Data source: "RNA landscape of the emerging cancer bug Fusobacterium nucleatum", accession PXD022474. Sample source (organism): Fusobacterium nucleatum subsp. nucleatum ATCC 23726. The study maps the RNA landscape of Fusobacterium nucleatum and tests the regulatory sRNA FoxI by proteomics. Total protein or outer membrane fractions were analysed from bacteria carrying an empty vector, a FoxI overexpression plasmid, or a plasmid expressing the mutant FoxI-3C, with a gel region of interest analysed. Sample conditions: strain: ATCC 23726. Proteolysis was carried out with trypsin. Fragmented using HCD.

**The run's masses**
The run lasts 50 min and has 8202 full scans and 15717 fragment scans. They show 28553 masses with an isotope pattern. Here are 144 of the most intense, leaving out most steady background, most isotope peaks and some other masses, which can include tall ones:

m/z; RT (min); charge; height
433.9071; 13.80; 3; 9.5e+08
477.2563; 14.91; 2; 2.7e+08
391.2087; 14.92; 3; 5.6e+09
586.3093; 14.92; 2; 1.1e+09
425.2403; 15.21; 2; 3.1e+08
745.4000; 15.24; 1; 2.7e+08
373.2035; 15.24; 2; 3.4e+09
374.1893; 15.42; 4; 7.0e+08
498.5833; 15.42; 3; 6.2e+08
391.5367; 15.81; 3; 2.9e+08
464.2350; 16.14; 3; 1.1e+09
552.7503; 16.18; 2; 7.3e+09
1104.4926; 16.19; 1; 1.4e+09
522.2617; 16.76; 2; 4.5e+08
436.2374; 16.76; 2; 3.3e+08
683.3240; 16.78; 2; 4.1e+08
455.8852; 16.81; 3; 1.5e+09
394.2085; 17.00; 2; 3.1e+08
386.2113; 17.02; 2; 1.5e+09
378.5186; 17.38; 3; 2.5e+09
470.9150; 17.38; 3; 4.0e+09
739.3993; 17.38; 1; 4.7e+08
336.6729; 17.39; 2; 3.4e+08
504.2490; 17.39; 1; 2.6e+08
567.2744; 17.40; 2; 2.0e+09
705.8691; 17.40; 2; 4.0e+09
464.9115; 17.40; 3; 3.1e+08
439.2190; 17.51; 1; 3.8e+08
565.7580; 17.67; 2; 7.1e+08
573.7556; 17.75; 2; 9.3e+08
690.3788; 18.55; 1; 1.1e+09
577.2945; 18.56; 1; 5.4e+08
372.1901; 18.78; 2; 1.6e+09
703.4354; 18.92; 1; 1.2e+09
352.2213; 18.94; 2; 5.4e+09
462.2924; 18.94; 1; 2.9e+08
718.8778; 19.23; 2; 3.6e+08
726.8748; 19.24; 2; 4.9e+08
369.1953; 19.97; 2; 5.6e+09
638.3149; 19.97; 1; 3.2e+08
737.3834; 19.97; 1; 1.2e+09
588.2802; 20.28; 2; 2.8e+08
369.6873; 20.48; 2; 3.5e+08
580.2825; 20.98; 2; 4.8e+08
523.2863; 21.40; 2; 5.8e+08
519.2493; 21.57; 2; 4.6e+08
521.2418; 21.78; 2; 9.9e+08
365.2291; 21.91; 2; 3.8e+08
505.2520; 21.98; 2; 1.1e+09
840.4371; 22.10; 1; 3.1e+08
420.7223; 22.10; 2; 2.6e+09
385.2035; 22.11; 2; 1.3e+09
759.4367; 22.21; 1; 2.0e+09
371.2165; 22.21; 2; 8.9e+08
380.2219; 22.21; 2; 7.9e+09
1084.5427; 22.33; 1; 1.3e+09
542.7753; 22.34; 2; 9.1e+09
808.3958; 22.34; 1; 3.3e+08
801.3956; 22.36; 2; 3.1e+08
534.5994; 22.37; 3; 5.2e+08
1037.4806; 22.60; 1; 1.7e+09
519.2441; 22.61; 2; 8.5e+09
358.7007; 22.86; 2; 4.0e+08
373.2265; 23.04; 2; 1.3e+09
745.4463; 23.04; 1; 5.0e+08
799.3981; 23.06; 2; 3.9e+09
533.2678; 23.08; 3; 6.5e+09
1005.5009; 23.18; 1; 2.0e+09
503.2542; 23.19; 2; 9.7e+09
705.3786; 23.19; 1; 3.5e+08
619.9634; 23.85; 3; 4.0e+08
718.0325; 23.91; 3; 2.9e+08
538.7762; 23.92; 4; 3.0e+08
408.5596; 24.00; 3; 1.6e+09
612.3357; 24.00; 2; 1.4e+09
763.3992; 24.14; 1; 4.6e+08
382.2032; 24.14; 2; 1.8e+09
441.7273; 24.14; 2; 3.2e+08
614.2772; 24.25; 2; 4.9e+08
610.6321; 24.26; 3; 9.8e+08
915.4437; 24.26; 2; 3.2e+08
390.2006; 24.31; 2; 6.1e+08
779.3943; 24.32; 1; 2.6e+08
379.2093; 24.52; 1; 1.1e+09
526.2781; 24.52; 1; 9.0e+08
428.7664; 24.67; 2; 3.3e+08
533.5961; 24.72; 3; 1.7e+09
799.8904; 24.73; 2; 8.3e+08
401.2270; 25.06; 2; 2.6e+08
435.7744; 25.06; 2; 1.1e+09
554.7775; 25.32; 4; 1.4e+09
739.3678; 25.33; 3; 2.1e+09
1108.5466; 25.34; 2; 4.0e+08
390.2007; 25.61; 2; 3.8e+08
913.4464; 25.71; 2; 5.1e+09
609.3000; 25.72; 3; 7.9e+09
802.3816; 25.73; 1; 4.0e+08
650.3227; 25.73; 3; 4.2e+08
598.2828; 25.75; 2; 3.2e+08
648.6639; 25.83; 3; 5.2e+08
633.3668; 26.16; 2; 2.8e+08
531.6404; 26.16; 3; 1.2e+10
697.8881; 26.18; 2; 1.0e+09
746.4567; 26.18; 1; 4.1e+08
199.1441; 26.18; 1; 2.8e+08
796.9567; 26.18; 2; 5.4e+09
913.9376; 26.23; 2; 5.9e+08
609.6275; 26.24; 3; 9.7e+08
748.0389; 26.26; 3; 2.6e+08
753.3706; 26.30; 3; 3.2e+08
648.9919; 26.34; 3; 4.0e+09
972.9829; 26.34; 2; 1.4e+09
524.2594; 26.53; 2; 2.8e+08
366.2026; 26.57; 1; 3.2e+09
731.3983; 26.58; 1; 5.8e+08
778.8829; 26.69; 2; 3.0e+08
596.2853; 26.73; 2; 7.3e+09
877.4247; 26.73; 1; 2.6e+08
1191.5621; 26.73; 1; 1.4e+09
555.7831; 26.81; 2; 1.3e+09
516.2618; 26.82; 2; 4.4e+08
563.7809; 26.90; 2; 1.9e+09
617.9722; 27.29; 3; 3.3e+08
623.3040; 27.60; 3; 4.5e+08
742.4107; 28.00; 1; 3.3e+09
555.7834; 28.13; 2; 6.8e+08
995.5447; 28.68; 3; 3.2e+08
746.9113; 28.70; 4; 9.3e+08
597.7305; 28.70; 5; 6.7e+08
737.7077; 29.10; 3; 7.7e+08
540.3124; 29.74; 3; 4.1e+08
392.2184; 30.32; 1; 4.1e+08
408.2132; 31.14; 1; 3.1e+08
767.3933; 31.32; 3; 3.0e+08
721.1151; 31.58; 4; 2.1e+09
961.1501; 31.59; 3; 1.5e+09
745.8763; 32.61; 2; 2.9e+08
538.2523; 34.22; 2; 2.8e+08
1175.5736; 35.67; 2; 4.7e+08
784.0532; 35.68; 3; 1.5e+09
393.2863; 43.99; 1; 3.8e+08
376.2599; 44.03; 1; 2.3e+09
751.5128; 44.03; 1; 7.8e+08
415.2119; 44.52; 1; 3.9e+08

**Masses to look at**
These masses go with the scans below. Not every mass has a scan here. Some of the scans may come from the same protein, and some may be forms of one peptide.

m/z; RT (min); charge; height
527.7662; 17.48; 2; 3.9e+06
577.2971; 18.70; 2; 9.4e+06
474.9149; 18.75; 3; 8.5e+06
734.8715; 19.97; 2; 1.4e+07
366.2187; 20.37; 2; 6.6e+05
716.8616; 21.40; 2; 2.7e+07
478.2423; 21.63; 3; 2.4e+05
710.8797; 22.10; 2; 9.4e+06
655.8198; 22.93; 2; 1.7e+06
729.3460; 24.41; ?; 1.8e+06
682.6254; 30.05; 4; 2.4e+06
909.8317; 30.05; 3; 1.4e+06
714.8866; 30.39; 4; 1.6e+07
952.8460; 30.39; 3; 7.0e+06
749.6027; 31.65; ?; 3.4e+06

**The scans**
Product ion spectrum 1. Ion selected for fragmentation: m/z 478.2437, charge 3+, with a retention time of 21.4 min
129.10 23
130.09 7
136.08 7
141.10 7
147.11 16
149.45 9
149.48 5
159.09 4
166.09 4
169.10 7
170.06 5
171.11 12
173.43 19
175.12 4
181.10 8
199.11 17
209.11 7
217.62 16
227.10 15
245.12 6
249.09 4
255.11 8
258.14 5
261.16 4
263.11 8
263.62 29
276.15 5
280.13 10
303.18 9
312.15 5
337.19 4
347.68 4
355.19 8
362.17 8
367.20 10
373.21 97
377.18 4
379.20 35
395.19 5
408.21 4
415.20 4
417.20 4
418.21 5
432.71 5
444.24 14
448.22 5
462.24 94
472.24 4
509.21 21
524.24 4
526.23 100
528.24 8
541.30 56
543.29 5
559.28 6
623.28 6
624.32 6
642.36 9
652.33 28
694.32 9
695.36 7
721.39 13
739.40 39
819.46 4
Likeliest peptide: KEVM[Oxidation]PAPTPAPEK plus a sodium ion in place of a proton (+21.982 Da), site not determined
Reliability: fairly high
Not ruled out: none
From: Major outer membrane protein (HMPREF0397_1003, D5RCR8)
Marked peaks:
129.10 → y1-H2O
130.09 → y1-NH3
141.10 → int. PA-CO
147.11 → y1
169.10 → int. PA
171.11 → int. PT-CO
181.10 → b3-H2O²⁺
199.11 → int. PT
227.10 → int. PE
255.11 → b4-NH3²⁺
258.14 → y2-H2O
263.11 → b2-NH3
263.62 → b4²⁺
276.15 → y2
280.13 → b2
312.15 → b5²⁺
355.19 → y3-H2O
362.17 → b3-NH3
367.20 → int. PAPT
373.21 → y3
379.20 → b3
395.19 → int. PAPE
415.20 → int. VM[Oxidation]PA
444.24 → y4
462.24 → b4-CH4SO
472.24 → parent-H2O³⁺
509.21 → b4-NH3
526.23 → b4
541.30 → y5
559.28 → b5-CH4SO
623.28 → b5
694.32 → b6
721.39 → y7-H2O
739.40 → y7

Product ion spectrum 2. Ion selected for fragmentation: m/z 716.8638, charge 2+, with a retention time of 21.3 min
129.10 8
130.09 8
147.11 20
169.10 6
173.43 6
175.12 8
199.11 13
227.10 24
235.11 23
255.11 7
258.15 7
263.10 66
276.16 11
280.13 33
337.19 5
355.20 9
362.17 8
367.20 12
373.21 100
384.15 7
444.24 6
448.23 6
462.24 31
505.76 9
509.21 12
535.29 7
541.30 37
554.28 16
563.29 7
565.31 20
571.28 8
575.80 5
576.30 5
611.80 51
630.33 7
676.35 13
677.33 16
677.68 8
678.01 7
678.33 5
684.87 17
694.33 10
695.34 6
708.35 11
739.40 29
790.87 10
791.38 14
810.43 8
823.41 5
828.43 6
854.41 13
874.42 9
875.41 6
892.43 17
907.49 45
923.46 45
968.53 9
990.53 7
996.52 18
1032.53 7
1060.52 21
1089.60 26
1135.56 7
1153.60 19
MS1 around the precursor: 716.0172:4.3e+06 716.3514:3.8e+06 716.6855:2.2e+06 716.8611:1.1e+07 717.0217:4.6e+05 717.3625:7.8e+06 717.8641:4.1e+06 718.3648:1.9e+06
The same neutral mass as scan 1, at another charge and at about the same time. Recurring here: that scan's b2, b6, y1, y2, y3, y4, y5 and y7.
Likeliest peptide: KEVM[Oxidation]PAPTPAPEK plus a sodium ion in place of a proton (+21.982 Da), site not determined
Reliability: fairly high
Not ruled out: none
From: Major outer membrane protein (HMPREF0397_1003, D5RCR8)
Marked peaks:
129.10 → y1-H2O
130.09 → y1-NH3
147.11 → y1
169.10 → int. PA
199.11 → int. PT
227.10 → int. PE
258.15 → y2-H2O
263.10 → b2-NH3
276.16 → y2
280.13 → b2
355.20 → y3-H2O
362.17 → b3-NH3
367.20 → int. PAPT
373.21 → y3
444.24 → y4
462.24 → b4-CH4SO
509.21 → b4-NH3
535.29 → int. PAPTPA
541.30 → y5
630.33 → b6-CH4SO
684.87 → parent-CH4SO²⁺
694.33 → b6
708.35 → parent-NH3²⁺
739.40 → y7
791.38 → b7
810.43 → y8
828.43 → b8-CH4SO
874.42 → b8-H2O
875.41 → b8-NH3
892.43 → b8
907.49 → y9
990.53 → y10-CH4SO
996.52 → b10-CH4SO
1060.52 → b10
1089.60 → y11-CH4SO
1135.56 → y11-H2O
1153.60 → y11

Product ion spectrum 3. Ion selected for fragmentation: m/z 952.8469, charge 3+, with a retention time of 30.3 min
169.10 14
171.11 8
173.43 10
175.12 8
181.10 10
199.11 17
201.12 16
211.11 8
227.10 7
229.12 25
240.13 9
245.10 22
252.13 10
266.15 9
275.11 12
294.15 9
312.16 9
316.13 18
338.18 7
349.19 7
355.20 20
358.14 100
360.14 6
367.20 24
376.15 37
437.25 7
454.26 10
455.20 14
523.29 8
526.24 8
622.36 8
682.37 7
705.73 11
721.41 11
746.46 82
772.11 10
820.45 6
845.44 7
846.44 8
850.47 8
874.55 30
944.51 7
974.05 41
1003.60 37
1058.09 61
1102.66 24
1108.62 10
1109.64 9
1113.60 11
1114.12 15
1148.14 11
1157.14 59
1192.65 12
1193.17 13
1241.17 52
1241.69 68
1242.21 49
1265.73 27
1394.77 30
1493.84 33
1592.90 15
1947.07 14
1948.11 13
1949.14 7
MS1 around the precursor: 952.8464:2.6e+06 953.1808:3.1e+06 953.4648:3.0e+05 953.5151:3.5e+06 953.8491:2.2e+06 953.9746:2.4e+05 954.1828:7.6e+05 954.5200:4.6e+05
Likeliest peptide: EVM[Oxidation]PAPTPAPEKVVEYVEKPVIVYR
Reliability: high
Not ruled out: none
From: Major outer membrane protein (HMPREF0397_1003, D5RCR8)
Marked peaks:
169.10 → int. PA
171.11 → int. PT-CO
175.12 → y1
181.10 → int. PT-H2O
199.11 → int. PT
201.12 → a2
211.11 → b2-H2O
227.10 → int. PE
229.12 → b2
245.10 → int. M[Oxidation]P
266.15 → int. PAP
312.16 → b3-CH4SO
316.13 → int. M[Oxidation]PA
338.18 → y2
355.20 → int. PEK
358.14 → b3-H2O
367.20 → int. PAPT
376.15 → b3
437.25 → y3
454.26 → int. PEKV
455.20 → b4-H2O
523.29 → int. PAPEK
526.24 → b5-H2O
622.36 → int. PAPEKV
746.46 → y6
846.44 → b9-CH4SO
874.55 → y7
974.05 → y16²⁺
1003.60 → y8
1058.09 → y18²⁺
1102.66 → y9
1108.62 → y19²⁺
1148.14 → y20-H2O²⁺
1157.14 → y20²⁺
1192.65 → y21²⁺
1265.73 → y10
1394.77 → y11
1493.84 → y12
1592.90 → y13
1947.07 → y16

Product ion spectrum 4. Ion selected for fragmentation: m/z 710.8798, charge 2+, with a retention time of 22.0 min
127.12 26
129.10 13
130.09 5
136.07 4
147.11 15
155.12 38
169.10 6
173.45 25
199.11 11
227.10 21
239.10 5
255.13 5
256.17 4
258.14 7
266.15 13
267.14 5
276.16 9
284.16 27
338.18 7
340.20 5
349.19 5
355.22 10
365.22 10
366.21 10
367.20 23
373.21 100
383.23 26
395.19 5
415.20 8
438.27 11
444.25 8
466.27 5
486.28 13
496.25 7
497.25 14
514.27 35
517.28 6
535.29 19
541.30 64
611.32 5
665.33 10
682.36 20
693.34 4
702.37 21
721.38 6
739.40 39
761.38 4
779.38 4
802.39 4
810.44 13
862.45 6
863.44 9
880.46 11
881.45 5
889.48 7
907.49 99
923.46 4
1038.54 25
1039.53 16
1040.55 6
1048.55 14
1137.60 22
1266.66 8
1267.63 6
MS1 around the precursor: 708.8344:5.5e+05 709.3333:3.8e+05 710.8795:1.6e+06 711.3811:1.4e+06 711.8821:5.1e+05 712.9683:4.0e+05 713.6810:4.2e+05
Compared with scan 1, this peptide measures about 11.96 Da lighter. The peaks in common include scan 1's y1, y2, y3, y4, y5 and y7. Shifted by that mass: that scan's b4 to 514.27, b6 to 682.36.
Likeliest peptide: [Delta:H(2)C(2)]-KEVMPAPTPAPEK
Reliability: fairly high
Not ruled out: none
From: Major outer membrane protein (HMPREF0397_1003, D5RCR8)
Marked peaks:
127.12 → a1
129.10 → y1-H2O
130.09 → y1-NH3
147.11 → y1
155.12 → b1
169.10 → int. PA
199.11 → int. PT
227.10 → int. PE
256.17 → a2
258.14 → y2-H2O
266.15 → b2-H2O
276.16 → y2
284.16 → b2
365.22 → b3-H2O
366.21 → b3-NH3
367.20 → int. PAPT
373.21 → y3
383.23 → b3
444.25 → y4
486.28 → a4
497.25 → b4-NH3
514.27 → b4
535.29 → int. PAPTPA
541.30 → y5
665.33 → b6-NH3
682.36 → b6
702.37 → parent-NH3²⁺
721.38 → y7-H2O
739.40 → y7
810.44 → y8
862.45 → b8-H2O
863.44 → b8-NH3
880.46 → b8
889.48 → y9-H2O
907.49 → y9
1038.54 → y10
1048.55 → b10
1137.60 → y11
1266.66 → y12

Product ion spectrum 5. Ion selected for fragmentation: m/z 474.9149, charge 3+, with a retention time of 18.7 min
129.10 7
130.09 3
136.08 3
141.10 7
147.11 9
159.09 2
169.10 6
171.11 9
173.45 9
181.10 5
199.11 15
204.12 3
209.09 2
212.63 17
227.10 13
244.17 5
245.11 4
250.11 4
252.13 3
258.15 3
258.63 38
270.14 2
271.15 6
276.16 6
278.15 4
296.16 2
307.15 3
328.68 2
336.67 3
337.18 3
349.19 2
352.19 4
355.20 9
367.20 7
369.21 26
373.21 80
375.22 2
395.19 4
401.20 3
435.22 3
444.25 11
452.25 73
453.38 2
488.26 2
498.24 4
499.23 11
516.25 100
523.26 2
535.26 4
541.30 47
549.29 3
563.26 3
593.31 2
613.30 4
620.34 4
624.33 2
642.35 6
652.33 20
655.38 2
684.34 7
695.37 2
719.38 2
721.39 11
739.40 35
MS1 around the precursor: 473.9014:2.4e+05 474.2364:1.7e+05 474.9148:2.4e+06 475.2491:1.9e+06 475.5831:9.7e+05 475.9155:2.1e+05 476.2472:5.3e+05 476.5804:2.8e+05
Against scan 4, the neutral mass is about 1.98 Da heavier. Recurring here: that scan's y1, y2, y3, y4, y5 and y7. Shifted by that mass: scan 4's b4 to 516.25, b6 to 684.34.
Likeliest peptide: [Formyl]-KEVMPAPTPAPEK
Reliability: medium
Not ruled out: K[Formyl]EVMPAPTPAPEK (very low)
The peaks do not settle the modification site.
From: Major outer membrane protein (HMPREF0397_1003, D5RCR8)
Marked peaks under the best match:
129.10 → a1
130.09 → y1-NH3
141.10 → int. PA-CO
147.11 → y1
169.10 → int. PA
171.11 → int. PT-CO
181.10 → int. PT-H2O
199.11 → int. PT
209.09 → int. PE-H2O
227.10 → int. PE
250.11 → b4-NH3²⁺
252.13 → int. APT-H2O
258.15 → a2
258.63 → b4²⁺
270.14 → int. APT
271.15 → y5²⁺
276.16 → y2
278.15 → int. PTP-H2O
296.16 → int. PTP
307.15 → b5²⁺
355.20 → y3-H2O
367.20 → b3-H2O
373.21 → y3
395.19 → int. PAPE
444.25 → y4
488.26 → a4
498.24 → b4-H2O
499.23 → b4-NH3
516.25 → b4
541.30 → y5
613.30 → b5
624.33 → y6-H2O
642.35 → y6
684.34 → b6
721.39 → y7-H2O
739.40 → y7

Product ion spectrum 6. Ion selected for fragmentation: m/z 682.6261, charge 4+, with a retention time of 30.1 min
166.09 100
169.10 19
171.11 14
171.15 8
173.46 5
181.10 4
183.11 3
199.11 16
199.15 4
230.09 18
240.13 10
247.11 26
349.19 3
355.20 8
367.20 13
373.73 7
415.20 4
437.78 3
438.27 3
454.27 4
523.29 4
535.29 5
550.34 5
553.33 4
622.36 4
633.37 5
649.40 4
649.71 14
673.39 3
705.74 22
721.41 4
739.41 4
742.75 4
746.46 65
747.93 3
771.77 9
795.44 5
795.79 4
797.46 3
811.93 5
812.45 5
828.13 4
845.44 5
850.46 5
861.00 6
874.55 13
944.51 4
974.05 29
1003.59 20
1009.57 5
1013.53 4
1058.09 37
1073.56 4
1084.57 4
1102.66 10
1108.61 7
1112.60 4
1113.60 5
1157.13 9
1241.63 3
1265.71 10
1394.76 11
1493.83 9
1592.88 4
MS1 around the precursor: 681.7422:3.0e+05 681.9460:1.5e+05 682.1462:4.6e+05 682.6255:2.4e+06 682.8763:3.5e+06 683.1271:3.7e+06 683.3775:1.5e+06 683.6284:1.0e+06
Compared with scan 3, this peptide measures about 129.04 Da lighter. Recurring here: scan 3's y10, y11, y12, y13, y16²⁺, y18²⁺, y19²⁺ and y20²⁺. Moved by the same mass: scan 3's b3 to 247.11 (b2 here).
Likeliest peptide: VM[Oxidation]PAPTPAPEKVVEYVEKPVIVYR
Reliability: high
Not ruled out: none
From: Major outer membrane protein (HMPREF0397_1003, D5RCR8)
Marked peaks:
169.10 → int. PA
171.11 → int. PT-CO
171.15 → int. VV-CO
181.10 → int. PT-H2O
183.11 → b2-CH4SO
199.11 → int. PT
199.15 → int. VV
247.11 → b2
355.20 → int. PEK
367.20 → int. PAPT
373.73 → y6²⁺
415.20 → b4
437.78 → y7²⁺
454.27 → int. PEKV
523.29 → int. PAPEK
535.29 → int. PAPTPA
550.34 → y4
553.33 → int. PEKVV
622.36 → int. PAPEKV
633.37 → y10²⁺
649.40 → y5
649.71 → y16³⁺
673.39 → y17³⁺
705.74 → y18³⁺
739.41 → y19³⁺
746.46 → y6
771.77 → y20³⁺
795.44 → y21³⁺
861.00 → y14²⁺
874.55 → y7
974.05 → y16²⁺
1003.59 → y8
1009.57 → y17²⁺
1058.09 → y18²⁺
1102.66 → y9
1108.61 → y19²⁺
1157.13 → y20²⁺
1265.71 → y10
1394.76 → y11
1493.83 → y12
1592.88 → y13

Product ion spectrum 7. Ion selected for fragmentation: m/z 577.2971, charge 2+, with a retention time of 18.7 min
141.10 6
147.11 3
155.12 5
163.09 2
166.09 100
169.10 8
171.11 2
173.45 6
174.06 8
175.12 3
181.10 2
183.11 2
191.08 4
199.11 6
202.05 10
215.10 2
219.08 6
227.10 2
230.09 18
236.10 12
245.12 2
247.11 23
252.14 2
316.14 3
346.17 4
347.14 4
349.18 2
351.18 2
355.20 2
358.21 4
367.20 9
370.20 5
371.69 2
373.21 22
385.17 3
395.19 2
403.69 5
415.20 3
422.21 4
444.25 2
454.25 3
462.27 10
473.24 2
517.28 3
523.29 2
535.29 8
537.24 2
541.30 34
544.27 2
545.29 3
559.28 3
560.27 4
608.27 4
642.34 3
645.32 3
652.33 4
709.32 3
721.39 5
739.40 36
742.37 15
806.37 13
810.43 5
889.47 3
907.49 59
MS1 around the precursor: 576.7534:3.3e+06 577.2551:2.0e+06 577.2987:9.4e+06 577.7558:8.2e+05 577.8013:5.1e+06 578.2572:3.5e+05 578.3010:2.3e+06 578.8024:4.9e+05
Relative to scan 1, this peptide measures about 279.13 Da lighter. The peaks in common include scan 1's y1, y3, y4, y5 and y7. Moved by the same mass: that scan's b4 to 247.11 (b2 here), b6 to 415.20 (b4 here).
Likeliest peptide: VM[Oxidation]PAPTPAPEK
Reliability: fairly high
Not ruled out: none
From: Major outer membrane protein (HMPREF0397_1003, D5RCR8)
Marked peaks:
147.11 → y1
183.11 → b2-CH4SO
247.11 → b2
355.20 → y3-H2O
367.20 → int. PAPT
370.20 → y7²⁺
373.21 → y3
395.19 → int. PAPE
415.20 → b4
444.25 → y4
454.25 → y9²⁺
523.29 → y5-H2O
535.29 → int. PAPTPA
541.30 → y5
642.34 → y6
721.39 → y7-H2O
739.40 → y7
810.43 → y8
889.47 → y9-H2O
907.49 → y9

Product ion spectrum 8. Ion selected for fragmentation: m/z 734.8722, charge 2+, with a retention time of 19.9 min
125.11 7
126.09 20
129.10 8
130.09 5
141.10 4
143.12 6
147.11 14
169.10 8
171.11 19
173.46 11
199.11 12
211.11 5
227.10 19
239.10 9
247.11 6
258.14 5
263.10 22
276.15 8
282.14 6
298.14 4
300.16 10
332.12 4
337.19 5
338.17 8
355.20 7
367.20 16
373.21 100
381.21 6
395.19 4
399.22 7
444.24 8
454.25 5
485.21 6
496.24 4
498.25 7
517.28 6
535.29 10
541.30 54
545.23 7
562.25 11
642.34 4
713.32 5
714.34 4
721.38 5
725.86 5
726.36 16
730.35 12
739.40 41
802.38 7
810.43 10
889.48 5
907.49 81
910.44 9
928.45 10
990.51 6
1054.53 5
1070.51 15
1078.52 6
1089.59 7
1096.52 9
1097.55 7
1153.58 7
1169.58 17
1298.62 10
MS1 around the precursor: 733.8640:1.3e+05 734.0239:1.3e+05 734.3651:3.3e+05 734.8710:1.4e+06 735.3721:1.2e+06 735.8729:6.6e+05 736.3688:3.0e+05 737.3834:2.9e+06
Relative to scan 2, this peptide measures about 36.02 Da heavier. The peaks in common include scan 2's y2, y3, y4, y5, y7, y8, y9 and y11. Shifted by that mass: scan 2's b6 to 730.35, b8 to 928.45, b10 to 1096.52.
Likeliest peptide: K[Carboxymethyl]EVM[Oxidation]PAPTPAPEK
Reliability: medium
Not ruled out: [Carboxymethyl]-KEVM[Oxidation]PAPTPAPEK (very low)
The peaks do not settle the modification site.
From: Major outer membrane protein (HMPREF0397_1003, D5RCR8), if the peptide is right
Marked peaks under the best match:
129.10 → y1-H2O
130.09 → y1-NH3
141.10 → int. PA-CO
147.11 → y1
169.10 → int. PA
171.11 → int. PT-CO
199.11 → int. PT
227.10 → int. PE
247.11 → int. VM[Oxidation]
258.14 → y2-H2O
276.15 → y2
298.14 → b2-H2O
355.20 → y3-H2O
367.20 → int. PAPT
373.21 → y3
395.19 → int. PAPE
444.24 → y4
454.25 → y9²⁺
498.25 → b4-CH4SO
535.29 → int. PAPTPA
541.30 → y5
545.23 → b4-NH3
562.25 → b4
642.34 → y6
713.32 → b6-NH3
721.38 → y7-H2O
725.86 → parent-H2O²⁺
726.36 → parent-NH3²⁺
730.35 → b6
739.40 → y7
810.43 → y8
889.48 → y9-H2O
907.49 → y9
910.44 → b8-H2O
928.45 → b8
1054.53 → y10
1078.52 → b10-H2O
1089.59 → y11-CH4SO
1096.52 → b10
1153.58 → y11

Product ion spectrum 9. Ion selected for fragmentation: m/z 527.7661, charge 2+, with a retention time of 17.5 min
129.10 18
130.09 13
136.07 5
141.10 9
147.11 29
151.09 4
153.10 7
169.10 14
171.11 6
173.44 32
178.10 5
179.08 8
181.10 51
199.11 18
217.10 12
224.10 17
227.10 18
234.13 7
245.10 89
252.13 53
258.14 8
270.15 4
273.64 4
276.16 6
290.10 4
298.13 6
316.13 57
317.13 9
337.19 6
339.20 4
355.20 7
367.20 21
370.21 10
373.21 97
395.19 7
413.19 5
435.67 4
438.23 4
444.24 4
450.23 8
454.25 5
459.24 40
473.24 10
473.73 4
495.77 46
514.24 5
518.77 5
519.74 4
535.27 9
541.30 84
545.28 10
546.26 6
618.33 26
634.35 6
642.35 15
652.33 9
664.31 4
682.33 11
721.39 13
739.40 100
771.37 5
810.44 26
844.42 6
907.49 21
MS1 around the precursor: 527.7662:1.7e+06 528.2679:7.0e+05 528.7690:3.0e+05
Relative to scan 7, the neutral mass is about 99.06 Da lighter. Recurring here: that scan's y4, y5, y6, y7, y7²⁺, y8, y9 and y9²⁺. Moved by the same mass: scan 7's b4 to 316.13 (b3 here).
Likeliest peptide: M[Oxidation]PAPTPAPEK
Reliability: high
Not ruled out: none
From: Major outer membrane protein (HMPREF0397_1003, D5RCR8)
Marked peaks:
129.10 → y1-H2O
130.09 → y1-NH3
141.10 → int. PA-CO
147.11 → y1
169.10 → int. PA
171.11 → int. PT-CO
181.10 → b2-CH4SO
199.11 → int. PT
217.10 → a2
227.10 → int. PE
245.10 → b2
252.13 → b3-CH4SO
258.14 → y2-H2O
270.15 → int. APT
276.16 → y2
298.13 → b3-H2O
316.13 → b3
355.20 → y3-H2O
367.20 → int. PAPT
370.21 → y7²⁺
373.21 → y3
395.19 → int. PAPE
413.19 → b4
444.24 → y4
450.23 → b5-CH4SO
454.25 → y9²⁺
495.77 → parent-CH4SO²⁺
514.24 → b5
518.77 → parent-H2O²⁺
541.30 → y5
618.33 → b7-CH4SO
642.35 → y6
664.31 → b7-H2O
682.33 → b7
721.39 → y7-H2O
739.40 → y7
810.44 → y8
844.42 → b9-CH4SO
907.49 → y9

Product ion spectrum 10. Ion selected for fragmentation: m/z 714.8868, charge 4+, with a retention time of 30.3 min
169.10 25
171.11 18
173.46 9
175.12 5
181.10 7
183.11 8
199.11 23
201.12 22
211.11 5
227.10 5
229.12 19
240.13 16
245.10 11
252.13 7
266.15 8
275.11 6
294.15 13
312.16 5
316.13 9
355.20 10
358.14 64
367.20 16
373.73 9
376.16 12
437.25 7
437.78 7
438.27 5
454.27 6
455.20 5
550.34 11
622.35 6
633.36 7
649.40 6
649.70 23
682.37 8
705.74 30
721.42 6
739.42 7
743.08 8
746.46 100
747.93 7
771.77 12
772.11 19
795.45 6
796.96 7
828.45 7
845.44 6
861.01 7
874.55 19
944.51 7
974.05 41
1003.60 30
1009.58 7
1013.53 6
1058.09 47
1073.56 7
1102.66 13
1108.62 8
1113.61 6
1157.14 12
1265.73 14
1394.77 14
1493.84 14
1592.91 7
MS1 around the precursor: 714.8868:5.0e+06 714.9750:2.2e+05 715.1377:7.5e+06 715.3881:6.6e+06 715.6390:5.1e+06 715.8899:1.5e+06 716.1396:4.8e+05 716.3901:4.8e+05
Same neutral mass as scan 3, in a different charge state and at about the same time. Shared peaks include that scan's y10, y11, y12, y13, y16²⁺, y18²⁺, y19²⁺ and y20²⁺.
Likeliest peptide: EVM[Oxidation]PAPTPAPEKVVEYVEKPVIVYR
Reliability: high
Not ruled out: none
From: Major outer membrane protein (HMPREF0397_1003, D5RCR8)
Marked peaks:
169.10 → int. PA
171.11 → int. PT-CO
175.12 → y1
181.10 → int. PT-H2O
199.11 → int. PT
201.12 → a2
211.11 → b2-H2O
227.10 → int. PE
229.12 → b2
245.10 → int. M[Oxidation]P
266.15 → int. PAP
312.16 → b3-CH4SO
316.13 → int. M[Oxidation]PA
355.20 → int. PEK
358.14 → b3-H2O
367.20 → int. PAPT
373.73 → y6²⁺
376.16 → b3
437.25 → y3
437.78 → y7²⁺
454.27 → int. PEKV
455.20 → b4-H2O
550.34 → y4
633.36 → y10²⁺
649.40 → y5
649.70 → y16³⁺
705.74 → y18³⁺
739.42 → y19³⁺
746.46 → y6
771.77 → y20³⁺
772.11 → y20³⁺ isotope
795.45 → y21³⁺
796.96 → y13²⁺
861.01 → y14²⁺
874.55 → y7
974.05 → y16²⁺
1003.60 → y8
1009.58 → y17²⁺
1058.09 → y18²⁺
1102.66 → y9
1108.62 → y19²⁺
1157.14 → y20²⁺
1265.73 → y10
1394.77 → y11
1493.84 → y12
1592.91 → y13

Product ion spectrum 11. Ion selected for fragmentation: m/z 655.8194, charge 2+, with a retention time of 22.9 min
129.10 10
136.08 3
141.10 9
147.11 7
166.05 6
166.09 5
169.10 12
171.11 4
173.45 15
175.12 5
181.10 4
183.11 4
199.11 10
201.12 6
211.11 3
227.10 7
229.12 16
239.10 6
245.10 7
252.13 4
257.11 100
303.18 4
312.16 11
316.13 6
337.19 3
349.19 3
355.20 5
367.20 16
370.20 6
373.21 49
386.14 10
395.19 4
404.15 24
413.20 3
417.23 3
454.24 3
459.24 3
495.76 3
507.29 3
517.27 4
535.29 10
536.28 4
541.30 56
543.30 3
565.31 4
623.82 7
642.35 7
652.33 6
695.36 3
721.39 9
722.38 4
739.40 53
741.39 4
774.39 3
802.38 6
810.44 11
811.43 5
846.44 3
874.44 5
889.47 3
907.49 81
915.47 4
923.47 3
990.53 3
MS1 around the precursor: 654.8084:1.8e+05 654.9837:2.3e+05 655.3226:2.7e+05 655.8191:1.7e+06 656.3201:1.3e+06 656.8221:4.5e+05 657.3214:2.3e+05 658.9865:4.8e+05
Against scan 7, the neutral mass is about 157.04 Da heavier. Recurring here: scan 7's y3, y5, y6, y7, y7²⁺, y8, y9 and y9²⁺. Moved by the same mass: scan 7's b2 to 404.15 (b3 here).
Likeliest peptide: [Formyl]-EVM[Oxidation]PAPTPAPEK
Reliability: fairly high
Not ruled out: none
From: Major outer membrane protein (HMPREF0397_1003, D5RCR8)
Marked peaks:
129.10 → y1-H2O
141.10 → int. PA-CO
147.11 → y1
169.10 → int. PA
171.11 → int. PT-CO
181.10 → int. PT-H2O
199.11 → int. PT
227.10 → int. PE
229.12 → a2
239.10 → b2-H2O
245.10 → int. M[Oxidation]P
257.11 → b2
316.13 → int. M[Oxidation]PA
355.20 → y3-H2O
367.20 → int. PAPT
370.20 → y7²⁺
373.21 → y3
386.14 → b3-H2O
395.19 → int. PAPE
404.15 → b3
454.24 → y9²⁺
535.29 → int. PAPTPA
541.30 → y5
623.82 → parent-CH4SO²⁺
642.35 → y6
721.39 → y7-H2O
722.38 → y7-NH3
739.40 → y7
810.44 → y8
889.47 → y9-H2O
907.49 → y9
990.53 → y10-CH4SO

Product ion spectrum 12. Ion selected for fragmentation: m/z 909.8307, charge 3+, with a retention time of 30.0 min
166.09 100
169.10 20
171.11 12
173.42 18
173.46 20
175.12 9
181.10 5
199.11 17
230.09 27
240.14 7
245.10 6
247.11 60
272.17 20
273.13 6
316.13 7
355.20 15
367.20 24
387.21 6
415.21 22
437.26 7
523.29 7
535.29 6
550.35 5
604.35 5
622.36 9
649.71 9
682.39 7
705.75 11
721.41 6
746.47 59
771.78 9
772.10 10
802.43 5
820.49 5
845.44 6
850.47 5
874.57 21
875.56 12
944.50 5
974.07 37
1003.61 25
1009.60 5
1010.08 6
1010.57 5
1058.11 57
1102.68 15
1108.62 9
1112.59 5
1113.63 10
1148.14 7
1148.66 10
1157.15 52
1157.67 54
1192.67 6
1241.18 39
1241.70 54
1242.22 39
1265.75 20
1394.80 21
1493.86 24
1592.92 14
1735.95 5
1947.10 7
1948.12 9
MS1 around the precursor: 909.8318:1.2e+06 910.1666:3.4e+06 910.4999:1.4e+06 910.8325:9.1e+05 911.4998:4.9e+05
The same neutral mass as scan 6, at another charge and at about the same time. Recurring here: scan 6's y7, y8, y9, y12, y16²⁺, y18²⁺, y19²⁺ and y20²⁺.
Likeliest peptide: VM[Oxidation]PAPTPAPEKVVEYVEKPVIVYR
Reliability: high
Not ruled out: none
From: Major outer membrane protein (HMPREF0397_1003, D5RCR8)
Marked peaks:
169.10 → int. PA
171.11 → int. PT-CO
175.12 → y1
181.10 → int. PT-H2O
199.11 → int. PT
245.10 → int. M[Oxidation]P
247.11 → b2
316.13 → int. M[Oxidation]PA
355.20 → int. PEK
367.20 → int. PAPT
387.21 → a4
415.21 → b4
437.26 → y3
523.29 → int. PAPEK
550.35 → y4
622.36 → int. PAPEKV
682.39 → int. PEKVVE
746.47 → y6
874.57 → y7
974.07 → y16²⁺
1003.61 → y8
1009.60 → y17²⁺
1058.11 → y18²⁺
1102.68 → y9
1108.62 → y19²⁺
1148.14 → y20-H2O²⁺
1148.66 → y20-NH3²⁺
1157.15 → y20²⁺
1192.67 → y21²⁺
1241.18 → y22²⁺
1265.75 → y10
1394.80 → y11
1493.86 → y12
1592.92 → y13
1947.10 → y16

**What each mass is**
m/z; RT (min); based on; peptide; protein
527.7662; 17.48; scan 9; M[Oxidation]PAPTPAPEK; Major outer membrane protein (D5RCR8)
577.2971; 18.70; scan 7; VM[Oxidation]PAPTPAPEK; Major outer membrane protein (D5RCR8)
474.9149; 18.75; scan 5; [Formyl]-KEVMPAPTPAPEK (site uncertain); Major outer membrane protein (D5RCR8)
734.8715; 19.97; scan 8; K[Carboxymethyl]EVM[Oxidation]PAPTPAPEK (uncertain); Major outer membrane protein (D5RCR8), if the peptide is right
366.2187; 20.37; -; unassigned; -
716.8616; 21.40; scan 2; KEVM[Oxidation]PAPTPAPEK plus a sodium ion in place of a proton (+21.982 Da), site not determined; Major outer membrane protein (D5RCR8)
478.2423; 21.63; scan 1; KEVM[Oxidation]PAPTPAPEK, carrying a sodium ion in place of a proton (+21.982 Da) at an undetermined site; Major outer membrane protein (D5RCR8)
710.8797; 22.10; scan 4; [Delta:H(2)C(2)]-KEVMPAPTPAPEK; Major outer membrane protein (D5RCR8)
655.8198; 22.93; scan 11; [Formyl]-EVM[Oxidation]PAPTPAPEK; Major outer membrane protein (D5RCR8)
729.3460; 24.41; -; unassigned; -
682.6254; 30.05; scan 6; VM[Oxidation]PAPTPAPEKVVEYVEKPVIVYR; Major outer membrane protein (D5RCR8)
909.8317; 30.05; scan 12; VM[Oxidation]PAPTPAPEKVVEYVEKPVIVYR; Major outer membrane protein (D5RCR8)
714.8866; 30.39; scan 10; EVM[Oxidation]PAPTPAPEKVVEYVEKPVIVYR; Major outer membrane protein (D5RCR8)
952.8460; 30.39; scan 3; EVM[Oxidation]PAPTPAPEKVVEYVEKPVIVYR; Major outer membrane protein (D5RCR8)
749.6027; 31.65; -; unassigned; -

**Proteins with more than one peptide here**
- Scans 1, 2, 3, 4, 5, 6, 7, 9, 10, 11 and 12: 6 peptides of Major outer membrane protein (HMPREF0397_1003, D5RCR8). These scans cover residues 21-46 of its 368 residues. Scan 8 may belong here too.